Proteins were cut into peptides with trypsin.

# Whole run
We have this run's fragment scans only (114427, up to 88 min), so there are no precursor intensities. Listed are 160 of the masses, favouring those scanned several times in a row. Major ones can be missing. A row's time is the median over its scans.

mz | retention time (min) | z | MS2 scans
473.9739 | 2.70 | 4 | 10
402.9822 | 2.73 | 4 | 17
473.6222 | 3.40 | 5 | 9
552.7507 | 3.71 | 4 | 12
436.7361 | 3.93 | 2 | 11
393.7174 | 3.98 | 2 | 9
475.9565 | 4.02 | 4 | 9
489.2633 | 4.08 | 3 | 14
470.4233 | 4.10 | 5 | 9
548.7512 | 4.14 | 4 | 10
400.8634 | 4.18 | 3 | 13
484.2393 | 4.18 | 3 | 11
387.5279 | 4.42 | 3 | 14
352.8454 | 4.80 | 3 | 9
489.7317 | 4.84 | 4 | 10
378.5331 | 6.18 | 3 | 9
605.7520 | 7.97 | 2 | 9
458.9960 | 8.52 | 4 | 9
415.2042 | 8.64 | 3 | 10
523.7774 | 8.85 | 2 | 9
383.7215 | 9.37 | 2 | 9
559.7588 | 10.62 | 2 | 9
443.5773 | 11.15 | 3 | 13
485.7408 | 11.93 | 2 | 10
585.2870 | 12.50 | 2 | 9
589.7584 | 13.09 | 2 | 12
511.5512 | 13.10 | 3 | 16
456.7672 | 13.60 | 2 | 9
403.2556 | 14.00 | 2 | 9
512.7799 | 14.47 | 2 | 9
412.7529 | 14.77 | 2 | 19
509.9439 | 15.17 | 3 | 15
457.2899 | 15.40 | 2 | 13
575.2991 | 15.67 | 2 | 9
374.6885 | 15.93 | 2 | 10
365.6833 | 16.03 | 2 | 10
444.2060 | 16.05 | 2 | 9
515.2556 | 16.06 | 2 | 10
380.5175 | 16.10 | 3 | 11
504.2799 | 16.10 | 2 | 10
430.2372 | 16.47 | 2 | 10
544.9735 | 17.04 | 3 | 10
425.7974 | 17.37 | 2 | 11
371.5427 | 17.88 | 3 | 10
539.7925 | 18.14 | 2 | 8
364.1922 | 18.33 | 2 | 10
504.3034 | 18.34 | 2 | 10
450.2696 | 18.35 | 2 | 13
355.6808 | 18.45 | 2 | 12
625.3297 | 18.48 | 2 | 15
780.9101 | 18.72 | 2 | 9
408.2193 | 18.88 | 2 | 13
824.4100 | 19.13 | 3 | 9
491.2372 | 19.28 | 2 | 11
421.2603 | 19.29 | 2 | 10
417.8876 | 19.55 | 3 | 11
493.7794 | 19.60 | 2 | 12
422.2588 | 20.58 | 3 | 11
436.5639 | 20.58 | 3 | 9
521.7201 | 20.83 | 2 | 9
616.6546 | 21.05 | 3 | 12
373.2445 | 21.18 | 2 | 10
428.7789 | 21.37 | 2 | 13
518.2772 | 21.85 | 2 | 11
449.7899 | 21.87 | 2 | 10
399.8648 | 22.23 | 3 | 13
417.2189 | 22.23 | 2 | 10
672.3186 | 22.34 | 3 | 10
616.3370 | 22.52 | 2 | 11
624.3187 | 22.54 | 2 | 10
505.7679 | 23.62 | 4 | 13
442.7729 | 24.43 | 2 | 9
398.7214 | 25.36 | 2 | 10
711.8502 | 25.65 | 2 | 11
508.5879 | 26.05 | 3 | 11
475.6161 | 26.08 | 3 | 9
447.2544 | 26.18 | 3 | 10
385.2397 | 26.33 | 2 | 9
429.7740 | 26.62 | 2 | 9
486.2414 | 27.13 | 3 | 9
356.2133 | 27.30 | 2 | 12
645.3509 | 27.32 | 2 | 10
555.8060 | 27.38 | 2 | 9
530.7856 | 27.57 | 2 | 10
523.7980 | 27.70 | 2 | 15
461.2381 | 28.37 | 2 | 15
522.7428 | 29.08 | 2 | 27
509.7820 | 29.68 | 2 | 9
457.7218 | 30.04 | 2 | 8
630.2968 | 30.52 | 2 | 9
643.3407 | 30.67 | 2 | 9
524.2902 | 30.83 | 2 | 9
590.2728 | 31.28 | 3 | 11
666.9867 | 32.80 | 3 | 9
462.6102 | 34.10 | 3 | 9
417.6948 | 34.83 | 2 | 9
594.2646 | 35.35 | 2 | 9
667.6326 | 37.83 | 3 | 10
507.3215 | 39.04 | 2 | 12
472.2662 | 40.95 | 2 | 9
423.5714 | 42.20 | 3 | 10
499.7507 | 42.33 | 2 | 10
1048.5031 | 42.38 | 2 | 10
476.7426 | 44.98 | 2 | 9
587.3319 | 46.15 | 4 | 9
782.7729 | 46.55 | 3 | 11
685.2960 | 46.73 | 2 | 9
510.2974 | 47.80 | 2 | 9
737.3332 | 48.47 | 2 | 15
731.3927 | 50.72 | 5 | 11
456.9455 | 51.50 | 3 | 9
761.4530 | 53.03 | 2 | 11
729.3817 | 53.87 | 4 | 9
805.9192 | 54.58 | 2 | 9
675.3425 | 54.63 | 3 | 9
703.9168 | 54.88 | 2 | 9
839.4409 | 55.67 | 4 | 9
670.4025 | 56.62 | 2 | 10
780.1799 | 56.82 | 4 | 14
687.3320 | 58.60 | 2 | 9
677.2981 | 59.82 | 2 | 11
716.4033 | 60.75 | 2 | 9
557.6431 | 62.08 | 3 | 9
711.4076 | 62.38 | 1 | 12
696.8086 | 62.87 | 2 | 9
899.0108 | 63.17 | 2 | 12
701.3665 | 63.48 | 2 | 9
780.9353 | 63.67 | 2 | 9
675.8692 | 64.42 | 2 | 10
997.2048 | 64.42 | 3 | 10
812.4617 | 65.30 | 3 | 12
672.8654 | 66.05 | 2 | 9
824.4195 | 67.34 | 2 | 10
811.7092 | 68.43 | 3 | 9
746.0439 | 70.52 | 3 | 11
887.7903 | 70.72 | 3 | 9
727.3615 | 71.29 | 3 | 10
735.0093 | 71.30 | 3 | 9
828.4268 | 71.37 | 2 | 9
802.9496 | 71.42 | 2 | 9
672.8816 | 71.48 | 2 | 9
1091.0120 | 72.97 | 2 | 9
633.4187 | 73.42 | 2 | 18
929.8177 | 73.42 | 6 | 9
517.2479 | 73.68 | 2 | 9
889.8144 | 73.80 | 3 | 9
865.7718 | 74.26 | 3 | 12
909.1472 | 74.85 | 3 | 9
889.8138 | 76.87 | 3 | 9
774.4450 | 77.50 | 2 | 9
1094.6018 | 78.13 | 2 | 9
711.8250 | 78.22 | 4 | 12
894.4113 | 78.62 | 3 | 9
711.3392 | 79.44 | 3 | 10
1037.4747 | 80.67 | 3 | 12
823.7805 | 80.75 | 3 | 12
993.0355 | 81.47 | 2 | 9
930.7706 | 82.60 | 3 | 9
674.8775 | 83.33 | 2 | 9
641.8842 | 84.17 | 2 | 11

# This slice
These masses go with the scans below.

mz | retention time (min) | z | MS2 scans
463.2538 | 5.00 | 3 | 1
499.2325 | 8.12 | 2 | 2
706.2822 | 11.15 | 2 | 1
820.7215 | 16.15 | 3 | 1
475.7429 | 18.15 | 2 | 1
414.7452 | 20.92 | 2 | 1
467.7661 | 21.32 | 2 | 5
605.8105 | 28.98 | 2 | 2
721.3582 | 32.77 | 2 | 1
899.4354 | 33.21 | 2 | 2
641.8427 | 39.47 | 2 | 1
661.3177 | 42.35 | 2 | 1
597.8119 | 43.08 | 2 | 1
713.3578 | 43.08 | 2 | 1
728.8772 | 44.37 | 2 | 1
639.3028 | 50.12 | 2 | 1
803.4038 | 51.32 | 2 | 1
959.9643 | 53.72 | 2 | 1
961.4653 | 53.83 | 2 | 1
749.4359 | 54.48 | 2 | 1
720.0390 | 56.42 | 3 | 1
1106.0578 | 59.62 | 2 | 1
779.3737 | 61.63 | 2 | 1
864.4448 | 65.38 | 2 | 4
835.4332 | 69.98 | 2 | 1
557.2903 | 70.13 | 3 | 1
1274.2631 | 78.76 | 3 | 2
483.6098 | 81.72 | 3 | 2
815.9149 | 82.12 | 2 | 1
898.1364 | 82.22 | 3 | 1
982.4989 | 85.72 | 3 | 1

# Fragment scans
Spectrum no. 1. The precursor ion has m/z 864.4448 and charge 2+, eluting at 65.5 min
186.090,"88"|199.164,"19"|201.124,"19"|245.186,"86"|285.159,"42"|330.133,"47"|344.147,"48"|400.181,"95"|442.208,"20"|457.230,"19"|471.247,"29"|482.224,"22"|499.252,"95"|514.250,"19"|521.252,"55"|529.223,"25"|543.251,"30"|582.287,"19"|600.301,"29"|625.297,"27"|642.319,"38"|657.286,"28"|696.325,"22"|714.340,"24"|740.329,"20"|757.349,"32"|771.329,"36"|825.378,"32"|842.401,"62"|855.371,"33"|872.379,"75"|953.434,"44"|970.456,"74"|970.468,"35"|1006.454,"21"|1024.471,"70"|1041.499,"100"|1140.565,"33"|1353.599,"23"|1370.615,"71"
Peak identities:
m/z 245.186: y2 +LL
m/z 186.090: b2 +AN
m/z 285.159: b3 +V
m/z 400.181: b4 +D
m/z 499.252: b5 +V
m/z 600.301: b6 +T
m/z 714.340: b7 +N
m/z 842.401: b8 +Q
m/z 970.456: b9 +Q
m/z 1041.499: b10 +A
m/z 1140.565: b11 +V
m/z 1370.615: b13 +DD
m/z 482.224: b5-NH3
m/z 582.287: b6-H2O
m/z 696.325: b7-H2O
m/z 825.378: b8-NH3
m/z 953.434: b9-NH3
m/z 1024.471: b10-NH3
m/z 1353.599: b13-NH3
m/z 201.124: int. VT
m/z 344.147: int. DDL
m/z 442.208: int. NQQA
m/z 457.230: int. DDLL
Potential peptides:
#1 ANVDVTNQQAVDDLLL | firm, 99%

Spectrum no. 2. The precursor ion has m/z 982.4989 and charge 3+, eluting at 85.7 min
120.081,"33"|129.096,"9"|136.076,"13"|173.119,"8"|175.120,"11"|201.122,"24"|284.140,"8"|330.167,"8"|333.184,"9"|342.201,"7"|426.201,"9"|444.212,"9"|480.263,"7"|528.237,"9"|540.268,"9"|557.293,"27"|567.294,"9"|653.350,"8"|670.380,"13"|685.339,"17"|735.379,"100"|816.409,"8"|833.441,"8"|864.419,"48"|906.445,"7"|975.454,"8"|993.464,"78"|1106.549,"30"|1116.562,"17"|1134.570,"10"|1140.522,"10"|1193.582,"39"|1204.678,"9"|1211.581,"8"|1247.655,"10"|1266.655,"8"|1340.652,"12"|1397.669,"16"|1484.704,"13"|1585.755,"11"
Peak identities:
m/z 175.120: y1 +R
m/z 333.184: y3 +AS
m/z 480.263: y4 +F
m/z 567.294: y5 +S
m/z 735.379: y7 +PA
m/z 864.419: y8 +E
m/z 993.464: y9 +E
m/z 1106.549: y10 +L
m/z 1193.582: y11 +S
m/z 1340.652: y12 +F
m/z 1397.669: y13 +G
m/z 1484.704: y14 +S
m/z 1585.755: y15 +T
m/z 330.167: b3 +DLT
m/z 444.212: b4 +N
m/z 557.293: b5 +L
m/z 670.380: b6 +L
m/z 833.441: b7 +Y
m/z 1134.570: b10 +ETA
m/z 1247.655: b11 +L
m/z 975.454: y9-H2O
m/z 426.201: b4-H2O
m/z 540.268: b5-NH3
m/z 653.350: b6-NH3
m/z 816.409: b7-NH3
m/z 1116.562: b10-H2O
m/z 201.122: a2
m/z 120.081: imm F
m/z 136.076: imm Y
Potential peptides:
#1 DLTNLLYETALLTSGFSLEEPASFASR | firm, 99%

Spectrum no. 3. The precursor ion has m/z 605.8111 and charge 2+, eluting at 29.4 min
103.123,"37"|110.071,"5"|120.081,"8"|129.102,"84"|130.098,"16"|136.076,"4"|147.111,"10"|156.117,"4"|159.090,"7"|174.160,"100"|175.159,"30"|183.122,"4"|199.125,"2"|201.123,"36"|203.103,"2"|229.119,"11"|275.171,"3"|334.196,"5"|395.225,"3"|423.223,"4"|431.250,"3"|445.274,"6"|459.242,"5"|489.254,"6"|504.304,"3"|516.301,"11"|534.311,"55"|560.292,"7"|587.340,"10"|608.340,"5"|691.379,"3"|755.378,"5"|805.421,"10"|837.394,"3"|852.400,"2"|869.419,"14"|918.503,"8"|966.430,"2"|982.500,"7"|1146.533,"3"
Peak identities:
m/z 147.111: y1 +K
m/z 275.171: y2 +Q
m/z 445.274: y4 +GL
m/z 608.340: y5 +Y
m/z 755.378: y6 +M[+15.9949]
m/z 869.419: y7 +N
m/z 982.500: y8 +I
m/z 229.119: b2 +DI
m/z 129.102: y1-H2O
m/z 691.379: y6-CH4SO
m/z 805.421: y7-CH4SO
m/z 852.400: y7-NH3
m/z 918.503: y8-CH4SO
m/z 201.123: a2
m/z 136.076: imm Y
Potential peptides:
#1 DIINM[+15.9949]YGLQK | firm, 99%

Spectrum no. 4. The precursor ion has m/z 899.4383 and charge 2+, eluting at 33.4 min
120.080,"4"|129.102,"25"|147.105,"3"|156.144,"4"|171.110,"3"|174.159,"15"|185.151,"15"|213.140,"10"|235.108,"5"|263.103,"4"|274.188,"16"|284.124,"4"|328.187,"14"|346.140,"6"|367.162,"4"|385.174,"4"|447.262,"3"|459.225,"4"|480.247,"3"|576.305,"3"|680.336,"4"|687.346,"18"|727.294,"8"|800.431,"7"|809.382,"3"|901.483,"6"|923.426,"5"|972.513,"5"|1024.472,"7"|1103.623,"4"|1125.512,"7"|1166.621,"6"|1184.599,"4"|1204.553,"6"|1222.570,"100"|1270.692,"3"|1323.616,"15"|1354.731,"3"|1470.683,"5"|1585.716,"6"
Peak identities:
m/z 274.188: y2 +VR
m/z 680.336: y5 +QYD
m/z 809.382: y6 +E
m/z 923.426: y7 +N
m/z 1024.472: y8 +T
m/z 1125.512: y9 +T
m/z 1222.570: y10 +P
m/z 1323.616: y11 +T
m/z 1470.683: y12 +F
m/z 1585.716: y13 +D
m/z 328.187: b3 +LVD
m/z 576.305: b5 +FT
m/z 1204.553: y10-H2O
m/z 235.108: int. DF-CO
m/z 263.103: int. DF
m/z 120.080: imm F
Potential peptides:
#1 LVDFTPTTNEQYDVR | firm, 99%

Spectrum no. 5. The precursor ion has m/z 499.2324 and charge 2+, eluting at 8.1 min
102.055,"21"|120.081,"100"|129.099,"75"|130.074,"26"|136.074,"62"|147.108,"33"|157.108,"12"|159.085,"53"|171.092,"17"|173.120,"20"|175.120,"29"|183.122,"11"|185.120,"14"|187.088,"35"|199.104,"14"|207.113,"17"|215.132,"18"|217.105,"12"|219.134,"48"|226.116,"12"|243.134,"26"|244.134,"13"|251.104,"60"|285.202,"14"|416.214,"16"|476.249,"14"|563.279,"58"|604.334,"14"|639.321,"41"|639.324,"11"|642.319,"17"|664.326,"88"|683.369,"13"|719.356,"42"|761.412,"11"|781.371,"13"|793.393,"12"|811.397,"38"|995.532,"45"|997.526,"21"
Peak identities:
m/z 175.120: y1 +R
m/z 476.249: y4 +ATE
m/z 563.279: y5 +S
m/z 664.326: y6 +T
m/z 811.397: y7 +F
m/z 157.108: y1-H2O
m/z 793.393: y7-H2O
m/z 102.055: imm E
m/z 120.081: imm F
Potential peptides:
#1 DAFTSATER | firm, 99%

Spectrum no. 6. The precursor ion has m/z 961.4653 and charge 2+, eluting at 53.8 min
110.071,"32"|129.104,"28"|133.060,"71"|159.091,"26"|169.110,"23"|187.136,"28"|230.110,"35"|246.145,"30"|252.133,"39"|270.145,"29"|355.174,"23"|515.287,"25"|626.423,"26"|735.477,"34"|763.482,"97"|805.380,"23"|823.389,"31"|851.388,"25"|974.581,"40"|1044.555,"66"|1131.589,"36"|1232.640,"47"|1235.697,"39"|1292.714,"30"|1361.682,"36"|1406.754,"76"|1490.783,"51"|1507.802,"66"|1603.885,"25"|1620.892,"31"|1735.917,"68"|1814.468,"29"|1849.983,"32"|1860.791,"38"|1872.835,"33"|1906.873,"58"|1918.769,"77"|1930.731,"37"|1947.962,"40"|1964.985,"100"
Peak identities:
m/z 1044.555: y10
m/z 1131.589: y11 +S
m/z 1232.640: y12 +T
m/z 1361.682: y13 +E
m/z 129.104: y1-H2O
m/z 159.091: imm W
Potential peptides:
#1 EATAWETSPMDIAQ[+0.9840]GIAK isolated at M+2 | tentative, 45%

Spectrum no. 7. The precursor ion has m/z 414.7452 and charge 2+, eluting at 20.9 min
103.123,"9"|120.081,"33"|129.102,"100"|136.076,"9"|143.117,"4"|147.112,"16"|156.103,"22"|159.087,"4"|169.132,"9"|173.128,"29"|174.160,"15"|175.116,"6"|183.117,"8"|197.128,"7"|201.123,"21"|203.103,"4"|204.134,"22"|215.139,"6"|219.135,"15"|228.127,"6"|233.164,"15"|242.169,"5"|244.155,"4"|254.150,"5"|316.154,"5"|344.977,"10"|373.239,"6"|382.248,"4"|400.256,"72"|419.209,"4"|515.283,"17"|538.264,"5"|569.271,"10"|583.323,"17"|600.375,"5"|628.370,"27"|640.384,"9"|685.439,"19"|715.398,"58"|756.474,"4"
Peak identities:
m/z 147.112: y1 +K
m/z 204.134: y2 +G
m/z 400.256: y4 +PV
m/z 515.283: y5 +D
m/z 628.370: y6 +L
m/z 715.398: y7 +S
m/z 201.123: b2 +LS
m/z 129.102: y1-H2O
m/z 382.248: y4-H2O
m/z 173.128: a2
m/z 169.132: int. PV-CO
m/z 197.128: int. PV
m/z 254.150: int. PVG
Potential peptides:
#1 LSLDPVGK | firm, 99%

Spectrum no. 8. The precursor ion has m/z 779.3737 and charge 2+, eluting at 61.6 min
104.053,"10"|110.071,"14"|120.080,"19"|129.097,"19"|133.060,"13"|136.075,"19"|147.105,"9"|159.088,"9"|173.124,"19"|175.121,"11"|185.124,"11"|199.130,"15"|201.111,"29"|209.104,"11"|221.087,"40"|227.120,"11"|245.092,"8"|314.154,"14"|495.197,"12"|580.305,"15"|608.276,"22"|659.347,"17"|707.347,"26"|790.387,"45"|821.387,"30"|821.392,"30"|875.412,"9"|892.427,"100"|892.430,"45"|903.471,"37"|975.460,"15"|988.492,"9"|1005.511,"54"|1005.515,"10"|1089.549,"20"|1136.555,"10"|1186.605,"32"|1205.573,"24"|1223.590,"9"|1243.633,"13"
Peak identities:
m/z 209.104: b2 +AH
m/z 495.197: b5 +NGD
m/z 608.276: b6 +I
m/z 707.347: b7 +V
m/z 821.392: b8 +N
m/z 892.427: b9 +A
m/z 1005.511: b10 +I
m/z 1136.555: b11 +M
m/z 1223.590: b12 +S
m/z 875.412: b9-NH3
m/z 988.492: b10-NH3
m/z 1205.573: b12-H2O
m/z 104.053: imm M
m/z 110.071: imm H
Potential peptides:
#1 AHNGDIVNAIMSLSD isolated at M+1 | firm, 99%

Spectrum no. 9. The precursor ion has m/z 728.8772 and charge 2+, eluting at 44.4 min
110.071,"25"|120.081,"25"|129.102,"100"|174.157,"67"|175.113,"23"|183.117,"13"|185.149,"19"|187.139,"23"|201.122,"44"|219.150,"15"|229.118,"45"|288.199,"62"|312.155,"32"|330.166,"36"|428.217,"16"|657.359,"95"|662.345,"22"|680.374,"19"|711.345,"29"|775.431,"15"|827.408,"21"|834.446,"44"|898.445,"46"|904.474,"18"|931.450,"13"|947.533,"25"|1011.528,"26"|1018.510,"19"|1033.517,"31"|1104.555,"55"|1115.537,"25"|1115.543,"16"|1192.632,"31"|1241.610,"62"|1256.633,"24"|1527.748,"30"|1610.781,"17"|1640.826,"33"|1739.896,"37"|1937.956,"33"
Peak identities:
m/z 680.374: y6
m/z 827.408: y7 +M[+15.9949]
m/z 898.445: y8 +A
m/z 1011.528: y9 +L
m/z 1256.633: y12 +SSA
m/z 201.122: b2 +SI
m/z 834.446: y8-CH4SO
m/z 947.533: y9-CH4SO
m/z 1192.632: y12-CH4SO
m/z 428.217: b5-H2O
Potential peptides:
#1 SISSALAM[+15.9949]TYLGAR | good, 90%

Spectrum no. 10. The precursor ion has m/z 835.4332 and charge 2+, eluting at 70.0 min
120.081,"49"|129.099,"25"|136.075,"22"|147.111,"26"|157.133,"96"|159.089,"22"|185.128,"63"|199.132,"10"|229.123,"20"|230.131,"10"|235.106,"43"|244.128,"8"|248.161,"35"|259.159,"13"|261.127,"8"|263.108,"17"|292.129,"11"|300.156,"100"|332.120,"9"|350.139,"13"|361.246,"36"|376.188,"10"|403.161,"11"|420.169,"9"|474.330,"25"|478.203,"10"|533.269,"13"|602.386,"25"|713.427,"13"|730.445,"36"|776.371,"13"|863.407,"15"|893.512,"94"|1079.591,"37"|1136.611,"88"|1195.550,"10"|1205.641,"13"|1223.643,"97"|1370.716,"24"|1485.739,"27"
Peak identities:
m/z 147.111: y1 +K
m/z 248.161: y2 +T
m/z 361.246: y3 +L
m/z 474.330: y4 +I
m/z 602.386: y5 +Q
m/z 730.445: y6 +Q
m/z 893.512: y7 +Y
m/z 1079.591: y8 +W
m/z 1136.611: y9 +G
m/z 1223.643: y10 +S
m/z 1370.716: y11 +F
m/z 1485.739: y12 +D
m/z 185.128: b2 +AL
m/z 300.156: b3 +D
m/z 713.427: y6-NH3
m/z 1205.641: y10-H2O
m/z 157.133: a2
m/z 235.106: int. FS
m/z 292.129: int. YQ
m/z 376.188: int. LDF
m/z 533.269: int. YQQI
m/z 120.081: imm F
m/z 136.075: imm Y
m/z 159.089: imm W
Potential peptides:
#1 ALDFSGWYQQILTK | firm, 99%

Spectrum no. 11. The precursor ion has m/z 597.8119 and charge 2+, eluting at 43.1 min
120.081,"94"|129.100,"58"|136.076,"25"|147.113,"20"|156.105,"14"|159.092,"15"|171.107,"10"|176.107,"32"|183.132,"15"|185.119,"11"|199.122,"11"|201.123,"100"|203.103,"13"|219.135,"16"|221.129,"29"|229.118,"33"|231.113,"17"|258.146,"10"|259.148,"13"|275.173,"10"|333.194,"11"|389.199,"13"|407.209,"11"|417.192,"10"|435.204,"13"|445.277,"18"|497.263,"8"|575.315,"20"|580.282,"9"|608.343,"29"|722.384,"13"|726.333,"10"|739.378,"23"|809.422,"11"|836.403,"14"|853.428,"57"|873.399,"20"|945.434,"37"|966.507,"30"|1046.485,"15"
Against scan 3, this peptide measures about 16.00 Da lighter. The peaks in common include scan 3's b2, y1, y2, y4 and y5. Moved by the same mass: that scan's y6 to 739.378, y7 to 853.428, y8 to 966.507.
Peak identities:
m/z 147.113: y1 +K
m/z 275.173: y2 +Q
m/z 445.277: y4 +GL
m/z 608.343: y5 +Y
m/z 739.378: y6 +M
m/z 853.428: y7 +N
m/z 966.507: y8 +I
m/z 229.118: b2 +DI
m/z 258.146: y2-NH3
m/z 836.403: y7-NH3
m/z 201.123: a2
m/z 136.076: imm Y
Potential peptides:
#1 DIINMYGLQK | firm, 99%

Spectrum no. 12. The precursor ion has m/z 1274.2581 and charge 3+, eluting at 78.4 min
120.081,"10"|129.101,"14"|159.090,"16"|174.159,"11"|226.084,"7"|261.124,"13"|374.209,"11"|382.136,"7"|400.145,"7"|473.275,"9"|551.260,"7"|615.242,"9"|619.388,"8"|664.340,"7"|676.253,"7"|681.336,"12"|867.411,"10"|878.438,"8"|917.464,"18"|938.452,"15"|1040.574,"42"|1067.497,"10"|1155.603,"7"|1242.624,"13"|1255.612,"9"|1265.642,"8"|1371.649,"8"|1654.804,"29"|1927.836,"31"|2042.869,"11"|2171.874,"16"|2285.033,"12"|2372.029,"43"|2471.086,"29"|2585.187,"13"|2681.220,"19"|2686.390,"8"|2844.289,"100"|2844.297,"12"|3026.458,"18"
Peak identities:
m/z 1040.574: y9
m/z 1155.603: y10 +D
m/z 1242.624: y11 +S
m/z 1654.804: y14 +PEW
m/z 129.101: y1-H2O
m/z 226.084: b2-H2O
m/z 400.145: b4-H2O
m/z 676.253: b6-H2O
m/z 2372.029: b21-H2O
m/z 615.242: int. PEWSD
m/z 120.081: imm F
m/z 159.090: imm W
Potential peptides:
#1 ENSSFEVANSAEWISHFDIPEWSDPNVQNLVEK isolated at M+3 | speculative, 35%
#2 ENSSFEVAN[+0.9840]SAEWISHFDIPEWSDPNVQNLVEK isolated at M+2 | speculative, 25%
The 1 Da shift has two readings: isotope or deamidation.

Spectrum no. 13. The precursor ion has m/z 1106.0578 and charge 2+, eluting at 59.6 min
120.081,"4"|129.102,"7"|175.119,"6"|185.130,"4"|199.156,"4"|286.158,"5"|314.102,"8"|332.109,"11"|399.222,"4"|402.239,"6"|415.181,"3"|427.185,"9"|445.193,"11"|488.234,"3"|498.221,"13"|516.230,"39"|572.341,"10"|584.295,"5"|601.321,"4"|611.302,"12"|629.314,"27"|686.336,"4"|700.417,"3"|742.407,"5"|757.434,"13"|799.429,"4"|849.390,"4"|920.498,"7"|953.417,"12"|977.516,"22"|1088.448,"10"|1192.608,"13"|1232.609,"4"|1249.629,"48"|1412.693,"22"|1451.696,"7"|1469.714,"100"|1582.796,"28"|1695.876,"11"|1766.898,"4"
Peak identities:
m/z 175.119: y1 +R
m/z 700.417: y6
m/z 757.434: y7 +G
m/z 920.498: y8 +Y
m/z 977.516: y9 +G
m/z 1192.608: y11 +SQ
m/z 1249.629: y12 +G
m/z 1412.693: y13 +Y
m/z 1469.714: y14 +G
m/z 1582.796: y15 +I
m/z 1695.876: y16 +L
m/z 332.109: b3 +DDT
m/z 445.193: b4 +L
m/z 516.230: b5 +A
m/z 629.314: b6 +L
m/z 1232.609: y12-NH3
m/z 1451.696: y14-H2O
m/z 314.102: b3-H2O
m/z 427.185: b4-H2O
m/z 498.221: b5-H2O
m/z 611.302: b6-H2O
m/z 488.234: a5
m/z 601.321: a6
m/z 185.130: int. LA
Potential peptides:
#1 DDTLALIGYGSQGYGQGLNLR | firm, 99%

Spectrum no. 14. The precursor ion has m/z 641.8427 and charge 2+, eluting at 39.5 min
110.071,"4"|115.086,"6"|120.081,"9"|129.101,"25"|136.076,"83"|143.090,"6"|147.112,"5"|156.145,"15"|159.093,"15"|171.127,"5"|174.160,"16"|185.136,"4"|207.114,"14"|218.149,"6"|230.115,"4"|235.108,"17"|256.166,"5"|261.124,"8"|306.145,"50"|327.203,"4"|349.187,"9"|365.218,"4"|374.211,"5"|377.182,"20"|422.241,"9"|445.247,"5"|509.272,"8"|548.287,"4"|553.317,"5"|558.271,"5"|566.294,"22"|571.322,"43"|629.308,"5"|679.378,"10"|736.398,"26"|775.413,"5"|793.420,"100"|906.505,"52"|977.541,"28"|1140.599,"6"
Peak identities:
m/z 147.112: y1 +K
m/z 218.149: y2 +A
m/z 365.218: y3 +F
m/z 422.241: y4 +G
m/z 509.272: y5 +S
m/z 566.294: y6 +G
m/z 679.378: y7 +L
m/z 736.398: y8 +G
m/z 793.420: y9 +G
m/z 906.505: y10 +L
m/z 977.541: y11 +A
m/z 1140.599: y12 +Y
m/z 306.145: b3 +AAY
m/z 377.182: b4 +A
m/z 129.101: y1-H2O
m/z 548.287: y6-H2O
m/z 775.413: y9-H2O
m/z 445.247: y10-NH3²⁺
m/z 115.086: a2
m/z 349.187: a4
m/z 207.114: int. AY-CO
m/z 235.108: int. AY
m/z 120.081: imm F
m/z 136.076: imm Y
Potential peptides:
#1 AAYALGGLGSGFAK | firm, 99%

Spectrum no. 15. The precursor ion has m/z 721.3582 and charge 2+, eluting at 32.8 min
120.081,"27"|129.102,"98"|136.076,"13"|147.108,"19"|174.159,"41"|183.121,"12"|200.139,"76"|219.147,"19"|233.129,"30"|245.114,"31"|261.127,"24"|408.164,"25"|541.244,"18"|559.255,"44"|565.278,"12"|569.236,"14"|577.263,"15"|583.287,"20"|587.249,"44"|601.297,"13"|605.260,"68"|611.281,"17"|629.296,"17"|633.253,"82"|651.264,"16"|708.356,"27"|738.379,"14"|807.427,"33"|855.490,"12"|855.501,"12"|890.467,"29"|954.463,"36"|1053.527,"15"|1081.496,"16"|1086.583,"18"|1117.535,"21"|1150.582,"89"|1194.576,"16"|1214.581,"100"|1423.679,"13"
Peak identities:
m/z 708.356: y6
m/z 807.427: y7 +V
m/z 954.463: y8 +M[+15.9949]
m/z 1117.535: y9 +Y
m/z 1214.581: y10 +P
m/z 129.102: y1-H2O
m/z 890.467: y8-CH4SO
m/z 1053.527: y9-CH4SO
m/z 1150.582: y10-CH4SO
m/z 200.139: a2
m/z 136.076: imm Y
Potential peptides:
#1 NIPYM[+15.9949]VSDVM[+15.9949]IK | good, 90%

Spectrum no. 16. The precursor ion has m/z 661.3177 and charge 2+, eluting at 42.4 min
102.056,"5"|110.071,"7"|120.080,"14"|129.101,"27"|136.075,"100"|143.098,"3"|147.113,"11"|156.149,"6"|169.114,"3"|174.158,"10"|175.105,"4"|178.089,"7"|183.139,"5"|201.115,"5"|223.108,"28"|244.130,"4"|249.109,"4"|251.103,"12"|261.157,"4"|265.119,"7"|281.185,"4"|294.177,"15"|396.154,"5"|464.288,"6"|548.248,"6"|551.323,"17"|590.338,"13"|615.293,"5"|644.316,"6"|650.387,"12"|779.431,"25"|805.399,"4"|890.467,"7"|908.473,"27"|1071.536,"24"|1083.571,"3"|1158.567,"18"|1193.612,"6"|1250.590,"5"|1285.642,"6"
Peak identities:
m/z 147.113: y1 +K
m/z 464.288: y4 +GIF
m/z 551.323: y5 +S
m/z 650.387: y6 +V
m/z 779.431: y7 +E
m/z 908.473: y8 +E
m/z 1071.536: y9 +Y
m/z 1158.567: y10 +S
m/z 251.103: b2 +YS
m/z 129.101: y1-H2O
m/z 890.467: y8-H2O
m/z 396.154: b3-H2O
m/z 223.108: a2
m/z 244.130: int. VSG
m/z 102.056: imm E
m/z 120.080: imm F
m/z 136.075: imm Y
Potential peptides:
#1 YSYEEVSGIFK | firm, 99%

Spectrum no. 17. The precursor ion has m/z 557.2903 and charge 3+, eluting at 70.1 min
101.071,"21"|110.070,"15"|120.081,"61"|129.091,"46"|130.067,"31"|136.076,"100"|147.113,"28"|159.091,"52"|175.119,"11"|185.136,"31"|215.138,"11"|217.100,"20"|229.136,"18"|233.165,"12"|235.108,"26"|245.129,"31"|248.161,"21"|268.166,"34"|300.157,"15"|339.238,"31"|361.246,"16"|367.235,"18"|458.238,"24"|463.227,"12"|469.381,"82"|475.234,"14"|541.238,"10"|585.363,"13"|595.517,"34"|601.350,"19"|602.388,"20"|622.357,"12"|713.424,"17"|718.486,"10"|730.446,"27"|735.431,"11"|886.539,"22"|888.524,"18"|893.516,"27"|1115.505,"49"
The same neutral mass as scan 10, in a different charge state and at about the same time. Recurring here: that scan's b3, y1, y2, y3, y5, y6 and y7.
Peak identities:
m/z 147.113: y1 +K
m/z 248.161: y2 +T
m/z 361.246: y3 +L
m/z 602.388: y5 +QI
m/z 730.446: y6 +Q
m/z 893.516: y7 +Y
m/z 300.157: b3 +ALD
m/z 585.363: y5-NH3
m/z 713.424: y6-NH3
m/z 101.071: imm Q
m/z 120.081: imm F
m/z 136.076: imm Y
m/z 159.091: imm W
Potential peptides:
#1 ALDFSGWYQQILTK | firm, 99%

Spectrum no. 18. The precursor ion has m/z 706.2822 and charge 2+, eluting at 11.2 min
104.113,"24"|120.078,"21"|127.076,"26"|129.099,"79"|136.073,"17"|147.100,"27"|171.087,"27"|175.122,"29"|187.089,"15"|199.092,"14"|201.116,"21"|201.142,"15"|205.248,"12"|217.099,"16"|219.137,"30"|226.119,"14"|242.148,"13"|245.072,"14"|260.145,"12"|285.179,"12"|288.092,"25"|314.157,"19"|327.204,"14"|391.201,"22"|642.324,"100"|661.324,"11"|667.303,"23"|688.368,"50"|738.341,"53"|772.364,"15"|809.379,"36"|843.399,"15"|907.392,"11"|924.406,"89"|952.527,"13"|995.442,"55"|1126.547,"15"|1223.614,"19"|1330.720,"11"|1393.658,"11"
Peak identities:
m/z 667.303: y5
m/z 738.341: y6 +A
m/z 809.379: y7 +A
m/z 924.406: y8 +N[+0.9840]
m/z 995.442: y9 +A
Potential peptides:
#1 GDDEAN[+0.9840]AATEFDR | firm, 99%

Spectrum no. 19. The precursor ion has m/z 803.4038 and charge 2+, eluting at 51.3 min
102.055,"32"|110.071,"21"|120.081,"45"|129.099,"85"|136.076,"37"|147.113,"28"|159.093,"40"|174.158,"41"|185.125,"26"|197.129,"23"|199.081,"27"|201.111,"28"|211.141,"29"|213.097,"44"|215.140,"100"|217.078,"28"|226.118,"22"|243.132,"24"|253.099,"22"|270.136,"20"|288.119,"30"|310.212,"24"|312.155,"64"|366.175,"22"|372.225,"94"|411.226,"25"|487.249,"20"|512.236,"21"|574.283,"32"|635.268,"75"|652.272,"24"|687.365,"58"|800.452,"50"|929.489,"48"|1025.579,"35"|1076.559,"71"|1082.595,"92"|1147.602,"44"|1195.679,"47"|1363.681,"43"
Peak identities:
m/z 147.113: y1 +K
m/z 372.225: y3 +PQ
m/z 487.249: y4 +D
m/z 574.283: y5 +S
m/z 687.365: y6 +L
m/z 800.452: y7 +I
m/z 929.489: y8 +E
m/z 1076.559: y9 +F
m/z 1147.602: y10 +A
m/z 1363.681: y12 +SE
m/z 243.132: b2 +EI
m/z 312.155: b3-H2O
m/z 512.236: b5-H2O
m/z 102.055: a1
m/z 215.140: a2
m/z 226.118: int. PQ
m/z 288.119: int. SEA
m/z 120.081: imm F
Potential peptides:
#1 EISEAFEILSDPQK | firm, 99%

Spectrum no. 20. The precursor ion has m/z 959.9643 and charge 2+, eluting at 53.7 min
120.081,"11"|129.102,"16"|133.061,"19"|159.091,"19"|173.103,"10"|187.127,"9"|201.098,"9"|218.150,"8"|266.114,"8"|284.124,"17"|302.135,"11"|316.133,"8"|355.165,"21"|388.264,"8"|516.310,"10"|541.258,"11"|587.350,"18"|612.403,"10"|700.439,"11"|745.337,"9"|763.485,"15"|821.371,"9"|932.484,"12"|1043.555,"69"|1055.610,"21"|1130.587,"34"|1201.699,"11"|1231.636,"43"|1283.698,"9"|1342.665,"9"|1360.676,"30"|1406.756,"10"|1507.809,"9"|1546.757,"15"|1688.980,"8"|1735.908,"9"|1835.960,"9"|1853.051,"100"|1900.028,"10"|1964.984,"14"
Peak identities:
m/z 218.150: y2 +AK
m/z 516.310: y5 +QGI
m/z 587.350: y6 +A
m/z 700.439: y7 +I
m/z 1043.555: y10 +PMD
m/z 1130.587: y11 +S
m/z 1231.636: y12 +T
m/z 1360.676: y13 +E
m/z 1546.757: y14 +W
m/z 302.135: b3 +EAT
m/z 129.102: y1-H2O
m/z 1342.665: y13-H2O
m/z 284.124: b3-H2O
m/z 355.165: b4-H2O
m/z 316.133: int. SPM
m/z 159.091: imm W
Potential peptides:
#1 EATAWETSPMDIAQGIAK | firm, 99%

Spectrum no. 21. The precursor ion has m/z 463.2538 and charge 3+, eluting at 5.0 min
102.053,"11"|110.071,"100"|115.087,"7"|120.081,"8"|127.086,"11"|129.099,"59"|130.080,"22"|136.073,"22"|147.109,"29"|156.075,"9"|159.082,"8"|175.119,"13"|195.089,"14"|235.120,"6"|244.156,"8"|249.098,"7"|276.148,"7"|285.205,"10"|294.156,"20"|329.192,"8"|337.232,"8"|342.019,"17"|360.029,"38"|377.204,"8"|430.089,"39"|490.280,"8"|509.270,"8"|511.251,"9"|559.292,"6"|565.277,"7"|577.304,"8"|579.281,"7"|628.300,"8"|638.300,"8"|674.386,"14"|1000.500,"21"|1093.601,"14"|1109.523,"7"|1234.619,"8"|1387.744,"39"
Peak identities:
m/z 674.386: y6
m/z 195.089: b2 +HG
m/z 294.156: b3 +V
m/z 490.280: b5 +PV
m/z 577.304: b6 +S
m/z 1000.500: b10
m/z 276.148: b3-H2O
m/z 559.292: b6-H2O
m/z 1387.744: precursor
m/z 110.071: imm H
Potential peptides:
#1 HGVPVSHSAQQIK | firm, 99%

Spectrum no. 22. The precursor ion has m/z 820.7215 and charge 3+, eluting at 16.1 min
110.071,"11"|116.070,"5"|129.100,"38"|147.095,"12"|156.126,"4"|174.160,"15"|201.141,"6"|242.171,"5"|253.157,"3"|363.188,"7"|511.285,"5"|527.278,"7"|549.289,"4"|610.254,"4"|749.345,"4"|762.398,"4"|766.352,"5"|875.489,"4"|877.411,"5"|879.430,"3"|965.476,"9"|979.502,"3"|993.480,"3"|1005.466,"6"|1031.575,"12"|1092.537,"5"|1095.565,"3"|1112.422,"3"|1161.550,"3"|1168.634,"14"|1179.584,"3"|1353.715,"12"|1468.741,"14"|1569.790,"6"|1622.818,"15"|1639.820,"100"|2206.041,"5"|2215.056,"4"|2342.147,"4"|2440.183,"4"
Peak identities: no ion series assigned
Potential peptides: no confident match

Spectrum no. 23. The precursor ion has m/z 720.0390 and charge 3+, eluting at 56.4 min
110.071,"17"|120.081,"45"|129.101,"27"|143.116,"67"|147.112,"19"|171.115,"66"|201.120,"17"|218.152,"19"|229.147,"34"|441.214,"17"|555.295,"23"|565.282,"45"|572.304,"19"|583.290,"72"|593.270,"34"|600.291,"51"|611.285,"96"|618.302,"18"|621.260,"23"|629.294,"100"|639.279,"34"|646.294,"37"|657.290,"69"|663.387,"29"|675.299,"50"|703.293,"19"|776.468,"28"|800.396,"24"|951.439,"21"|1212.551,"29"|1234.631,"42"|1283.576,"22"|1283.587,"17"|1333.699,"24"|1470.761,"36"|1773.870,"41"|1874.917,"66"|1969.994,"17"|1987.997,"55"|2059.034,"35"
Peak identities:
m/z 147.112: y1 +K
m/z 218.152: y2 +A
m/z 663.387: y6
m/z 776.468: y7 +L
m/z 1234.631: y11
m/z 1333.699: y12 +V
m/z 1470.761: y13 +H
m/z 1773.870: y16 +SSE
m/z 1874.917: y17 +T
m/z 1987.997: y18 +L
m/z 2059.034: y19 +A
m/z 171.115: b2 +VA
m/z 1283.576: b12
m/z 129.101: y1-H2O
m/z 1969.994: y18-H2O
m/z 143.116: a2
m/z 110.071: imm H
m/z 120.081: imm F
Potential peptides:
#1 VALTSSEHVEDDVLANFLAK | firm, 99%

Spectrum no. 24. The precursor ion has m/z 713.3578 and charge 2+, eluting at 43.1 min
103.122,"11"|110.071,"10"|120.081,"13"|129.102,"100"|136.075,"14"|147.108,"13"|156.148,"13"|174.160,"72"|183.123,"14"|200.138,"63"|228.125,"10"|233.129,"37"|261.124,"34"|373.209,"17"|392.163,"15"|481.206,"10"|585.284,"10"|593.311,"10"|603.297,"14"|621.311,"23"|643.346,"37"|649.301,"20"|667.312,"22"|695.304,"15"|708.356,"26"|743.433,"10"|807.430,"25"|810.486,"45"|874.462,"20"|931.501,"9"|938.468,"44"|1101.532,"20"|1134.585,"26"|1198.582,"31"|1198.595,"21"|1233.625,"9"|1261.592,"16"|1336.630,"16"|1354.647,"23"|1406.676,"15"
Compared with scan 15, the neutral mass is about 16.00 Da lighter. The peaks in common include that scan's y6 and y7. Moved by the same mass: scan 15's y8 to 938.468, y9 to 1101.532, y10 to 1198.582.
Peak identities:
m/z 708.356: y6
m/z 807.430: y7 +V
m/z 938.468: y8 +M
m/z 1101.532: y9 +Y
m/z 1198.582: y10 +P
m/z 129.102: y1-H2O
m/z 743.433: y7-CH4SO
m/z 1134.585: y10-CH4SO
m/z 1261.592: b11-H2O
m/z 200.138: a2
m/z 392.163: int. PYM
m/z 136.075: imm Y
Potential peptides:
#1 NIPYMVSDVM[+15.9949]IK | good, 90%

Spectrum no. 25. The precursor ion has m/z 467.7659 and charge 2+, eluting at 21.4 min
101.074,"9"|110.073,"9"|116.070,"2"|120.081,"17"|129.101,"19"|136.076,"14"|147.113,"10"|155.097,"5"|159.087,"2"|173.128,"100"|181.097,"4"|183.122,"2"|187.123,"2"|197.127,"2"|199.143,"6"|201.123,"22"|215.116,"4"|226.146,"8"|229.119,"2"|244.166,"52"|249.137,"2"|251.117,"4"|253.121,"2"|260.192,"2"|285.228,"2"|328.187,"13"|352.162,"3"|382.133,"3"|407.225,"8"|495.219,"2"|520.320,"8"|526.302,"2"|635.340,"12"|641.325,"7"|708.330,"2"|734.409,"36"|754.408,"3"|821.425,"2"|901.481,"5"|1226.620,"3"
Peak identities:
m/z 147.113: y1 +K
m/z 244.166: y2 +P
m/z 407.225: y3 +Y
m/z 635.340: y5 +DL
m/z 734.409: y6 +V
m/z 201.123: b2 +TV
m/z 129.101: y1-H2O
m/z 173.128: a2
m/z 199.143: int. VV
m/z 229.119: int. DL
m/z 328.187: int. VDL
m/z 136.076: imm Y
Potential peptides:
#1 TVVDLYPK | firm, 99%
Probably mixed in: LGNAM[+15.9949]FIDEHLK (3+), giving y4 526.302, y5 641.325, y6 754.408, y7 901.481

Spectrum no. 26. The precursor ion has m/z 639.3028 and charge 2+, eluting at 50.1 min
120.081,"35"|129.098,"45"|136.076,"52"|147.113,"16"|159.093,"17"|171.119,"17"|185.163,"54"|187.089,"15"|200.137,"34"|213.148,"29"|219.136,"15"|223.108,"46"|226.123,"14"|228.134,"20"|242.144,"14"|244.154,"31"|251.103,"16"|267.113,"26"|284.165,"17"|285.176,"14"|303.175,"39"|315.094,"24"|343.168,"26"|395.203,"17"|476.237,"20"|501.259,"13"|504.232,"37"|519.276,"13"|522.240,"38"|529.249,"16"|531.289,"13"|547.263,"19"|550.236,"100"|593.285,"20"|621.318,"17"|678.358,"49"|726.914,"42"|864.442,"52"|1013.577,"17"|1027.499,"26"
Peak identities:
m/z 303.175: y2 +QR
m/z 531.289: y4 +ID
m/z 678.358: y5 +F
m/z 864.442: y6 +W
m/z 1027.499: y7 +Y
m/z 251.103: b2 +SY
m/z 223.108: a2
m/z 120.081: imm F
m/z 136.076: imm Y
m/z 159.093: imm W
Potential peptides:
#1 SYYWFIDQR | firm, 99%

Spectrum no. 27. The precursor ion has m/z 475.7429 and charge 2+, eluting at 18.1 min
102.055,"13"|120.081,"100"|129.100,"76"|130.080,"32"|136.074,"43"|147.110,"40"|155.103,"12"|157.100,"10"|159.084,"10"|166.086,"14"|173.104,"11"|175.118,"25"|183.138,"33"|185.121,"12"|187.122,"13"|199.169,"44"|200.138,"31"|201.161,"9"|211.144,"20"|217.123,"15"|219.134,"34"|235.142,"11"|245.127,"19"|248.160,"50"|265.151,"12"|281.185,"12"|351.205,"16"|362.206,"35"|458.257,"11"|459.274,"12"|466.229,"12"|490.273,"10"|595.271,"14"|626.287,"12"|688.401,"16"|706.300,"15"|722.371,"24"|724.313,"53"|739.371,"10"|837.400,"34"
Peak identities:
m/z 147.110: y1 +K
m/z 466.229: y4 +GFD
m/z 595.271: y5 +E
m/z 724.313: y6 +E
m/z 837.400: y7 +L
m/z 706.300: y6-H2O
m/z 102.055: imm E
m/z 120.081: imm F
Potential peptides:
#1 LLEEGFDK | good, 85%

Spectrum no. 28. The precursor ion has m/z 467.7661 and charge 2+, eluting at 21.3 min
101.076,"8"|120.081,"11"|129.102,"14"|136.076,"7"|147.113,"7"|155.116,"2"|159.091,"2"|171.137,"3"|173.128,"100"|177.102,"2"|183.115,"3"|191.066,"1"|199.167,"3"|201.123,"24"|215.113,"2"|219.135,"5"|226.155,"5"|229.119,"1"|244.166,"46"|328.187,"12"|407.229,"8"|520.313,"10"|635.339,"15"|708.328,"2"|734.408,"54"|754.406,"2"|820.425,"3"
The same precursor as scan 25 and at about the same time. Recurring here: scan 25's b2, y1, y2, y3, y5 and y6.
Peak identities:
m/z 147.113: y1 +K
m/z 244.166: y2 +P
m/z 407.229: y3 +Y
m/z 520.313: y4 +L
m/z 635.339: y5 +D
m/z 734.408: y6 +V
m/z 201.123: b2 +TV
m/z 129.102: y1-H2O
m/z 226.155: y2-H2O
m/z 183.115: b2-H2O
m/z 173.128: a2
m/z 229.119: int. DL
m/z 328.187: int. VDL
m/z 136.076: imm Y
Potential peptides:
#1 TVVDLYPK | firm, 99%

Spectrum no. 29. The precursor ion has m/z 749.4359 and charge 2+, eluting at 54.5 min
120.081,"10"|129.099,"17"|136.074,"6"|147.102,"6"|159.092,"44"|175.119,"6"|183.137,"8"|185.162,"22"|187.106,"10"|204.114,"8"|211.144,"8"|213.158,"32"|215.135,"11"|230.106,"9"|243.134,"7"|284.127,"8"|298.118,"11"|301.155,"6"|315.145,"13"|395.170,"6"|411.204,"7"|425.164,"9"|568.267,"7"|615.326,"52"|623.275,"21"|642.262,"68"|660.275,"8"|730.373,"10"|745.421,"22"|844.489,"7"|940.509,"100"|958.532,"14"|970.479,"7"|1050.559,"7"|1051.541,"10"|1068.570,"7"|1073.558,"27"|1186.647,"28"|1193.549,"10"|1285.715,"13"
Peak identities:
m/z 175.119: y1 +R
m/z 745.421: y6
m/z 844.489: y7 +V
m/z 958.532: y8 +N
m/z 1073.558: y9 +D
m/z 1186.647: y10 +L
m/z 1285.715: y11 +V
m/z 213.158: b2 +VL
Potential peptides:
#1 VLVLDNVIQVTER | firm, 99%

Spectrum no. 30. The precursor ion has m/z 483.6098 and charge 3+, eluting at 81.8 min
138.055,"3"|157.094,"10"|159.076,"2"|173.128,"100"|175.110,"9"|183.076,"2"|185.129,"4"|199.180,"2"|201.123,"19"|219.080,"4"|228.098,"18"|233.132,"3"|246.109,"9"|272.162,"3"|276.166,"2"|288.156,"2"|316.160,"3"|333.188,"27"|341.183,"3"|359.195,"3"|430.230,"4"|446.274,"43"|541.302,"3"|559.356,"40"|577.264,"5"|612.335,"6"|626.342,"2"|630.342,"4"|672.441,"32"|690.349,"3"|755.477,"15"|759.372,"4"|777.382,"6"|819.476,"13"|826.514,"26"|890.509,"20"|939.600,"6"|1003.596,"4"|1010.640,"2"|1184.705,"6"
Peak identities:
m/z 276.166: y2 +TR
m/z 333.188: y3 +G
m/z 446.274: y4 +L
m/z 559.356: y5 +L
m/z 672.441: y6 +I
m/z 819.476: y7 +M[+15.9949]
m/z 890.509: y8 +A
m/z 1003.596: y9 +L
m/z 201.123: b2 +SI
m/z 288.156: b3 +S
m/z 630.342: b7
m/z 777.382: b8 +M[+15.9949]
m/z 316.160: y3-NH3
m/z 755.477: y7-CH4SO
m/z 826.514: y8-CH4SO
m/z 939.600: y9-CH4SO
m/z 1010.640: y10-CH4SO
m/z 1184.705: y12-CH4SO
m/z 541.302: b6-H2O
m/z 612.335: b7-H2O
m/z 759.372: b8-H2O
m/z 173.128: a2
m/z 159.076: int. SA
m/z 185.129: int. AL
m/z 219.080: int. AM[+15.9949]
m/z 228.098: int. SSA-H2O
m/z 246.109: int. SSA
m/z 272.162: int. SAL
m/z 359.195: int. ISSA
Potential peptides:
#1 SISSALAM[+15.9949]ILLGTR | good, 95%

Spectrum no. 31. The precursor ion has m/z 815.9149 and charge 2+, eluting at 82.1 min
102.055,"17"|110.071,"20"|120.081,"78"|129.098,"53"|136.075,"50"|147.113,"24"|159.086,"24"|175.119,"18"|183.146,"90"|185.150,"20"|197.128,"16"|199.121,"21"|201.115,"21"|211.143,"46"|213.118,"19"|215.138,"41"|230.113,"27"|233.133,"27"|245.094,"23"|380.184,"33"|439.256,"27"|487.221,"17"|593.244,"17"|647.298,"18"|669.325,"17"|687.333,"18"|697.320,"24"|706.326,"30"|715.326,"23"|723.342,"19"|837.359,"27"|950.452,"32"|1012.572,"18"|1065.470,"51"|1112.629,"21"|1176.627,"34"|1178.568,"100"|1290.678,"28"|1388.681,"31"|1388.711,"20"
Peak identities:
m/z 147.113: y1 +K
m/z 593.244: y5
m/z 706.326: y6 +I
m/z 837.359: y7 +M
m/z 950.452: y8 +L
m/z 1065.470: y9 +D
m/z 1178.568: y10 +L
m/z 1388.711: y12 +PI
m/z 102.055: a1
m/z 215.138: a2
m/z 439.256: int. PILD
Potential peptides:
#1 ELPILDLMIDDDTK | firm, 99%

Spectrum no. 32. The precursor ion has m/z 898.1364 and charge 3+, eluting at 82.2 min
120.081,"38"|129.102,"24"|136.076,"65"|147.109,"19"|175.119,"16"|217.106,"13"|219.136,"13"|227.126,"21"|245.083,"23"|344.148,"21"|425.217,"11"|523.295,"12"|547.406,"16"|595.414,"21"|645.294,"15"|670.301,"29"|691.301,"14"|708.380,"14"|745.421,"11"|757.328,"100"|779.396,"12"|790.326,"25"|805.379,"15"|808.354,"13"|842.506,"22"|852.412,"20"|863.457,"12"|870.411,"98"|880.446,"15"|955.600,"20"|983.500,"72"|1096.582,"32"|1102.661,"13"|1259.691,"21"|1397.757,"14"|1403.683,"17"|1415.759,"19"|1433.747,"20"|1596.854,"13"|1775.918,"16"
Peak identities:
m/z 175.119: y1 +R
m/z 425.217: y3 +YS
m/z 670.301: y5 +NM
m/z 757.328: y6 +S
m/z 870.411: y7 +L
m/z 983.500: y8 +L
m/z 1096.582: y9 +L
m/z 344.148: b3 +EDV
m/z 863.457: b8
m/z 1259.691: b12
m/z 1433.747: b14 +SS
m/z 1596.854: b15 +Y
m/z 852.412: y7-H2O
m/z 708.380: b7-H2O
m/z 1415.759: b14-H2O
m/z 136.076: imm Y
Potential peptides:
#1 EDVIGLVHPSLVSSYLLLSNMYSR | good, 90%

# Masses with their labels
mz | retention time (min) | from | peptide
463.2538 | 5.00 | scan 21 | HGVPVSHSAQQIK
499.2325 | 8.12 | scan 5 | DAFTSATER
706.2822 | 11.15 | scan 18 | GDDEAN[+0.9840]AATEFDR
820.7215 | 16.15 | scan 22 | unknown
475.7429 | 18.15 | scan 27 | LLEEGFDK
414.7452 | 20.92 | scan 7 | LSLDPVGK
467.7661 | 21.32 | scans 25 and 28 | TVVDLYPK
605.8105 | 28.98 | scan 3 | DIINM[+15.9949]YGLQK
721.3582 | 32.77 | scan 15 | NIPYM[+15.9949]VSDVM[+15.9949]IK
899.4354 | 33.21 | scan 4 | LVDFTPTTNEQYDVR
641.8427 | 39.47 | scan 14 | AAYALGGLGSGFAK
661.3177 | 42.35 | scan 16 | YSYEEVSGIFK
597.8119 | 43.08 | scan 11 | DIINMYGLQK
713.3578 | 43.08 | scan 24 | NIPYMVSDVM[+15.9949]IK
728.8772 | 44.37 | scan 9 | SISSALAM[+15.9949]TYLGAR
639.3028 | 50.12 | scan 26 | SYYWFIDQR
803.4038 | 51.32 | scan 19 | EISEAFEILSDPQK
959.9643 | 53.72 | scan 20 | EATAWETSPMDIAQGIAK
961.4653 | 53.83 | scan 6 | EATAWETSPMDIAQ[+0.9840]GIAK isolated at M+2 (only a guess)
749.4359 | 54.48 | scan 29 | VLVLDNVIQVTER
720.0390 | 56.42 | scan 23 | VALTSSEHVEDDVLANFLAK
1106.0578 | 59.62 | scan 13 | DDTLALIGYGSQGYGQGLNLR
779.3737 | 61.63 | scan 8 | AHNGDIVNAIMSLSD isolated at M+1
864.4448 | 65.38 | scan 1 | ANVDVTNQQAVDDLLL
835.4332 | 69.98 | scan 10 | ALDFSGWYQQILTK
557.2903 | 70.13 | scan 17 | ALDFSGWYQQILTK
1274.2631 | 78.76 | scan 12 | ENSSFEVANSAEWISHFDIPEWSDPNVQNLVEK isolated at M+3 (only a guess)
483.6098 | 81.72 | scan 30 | SISSALAM[+15.9949]ILLGTR
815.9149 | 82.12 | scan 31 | ELPILDLMIDDDTK
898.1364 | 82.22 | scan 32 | EDVIGLVHPSLVSSYLLLSNMYSR
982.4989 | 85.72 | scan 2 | DLTNLLYETALLTSGFSLEEPASFASR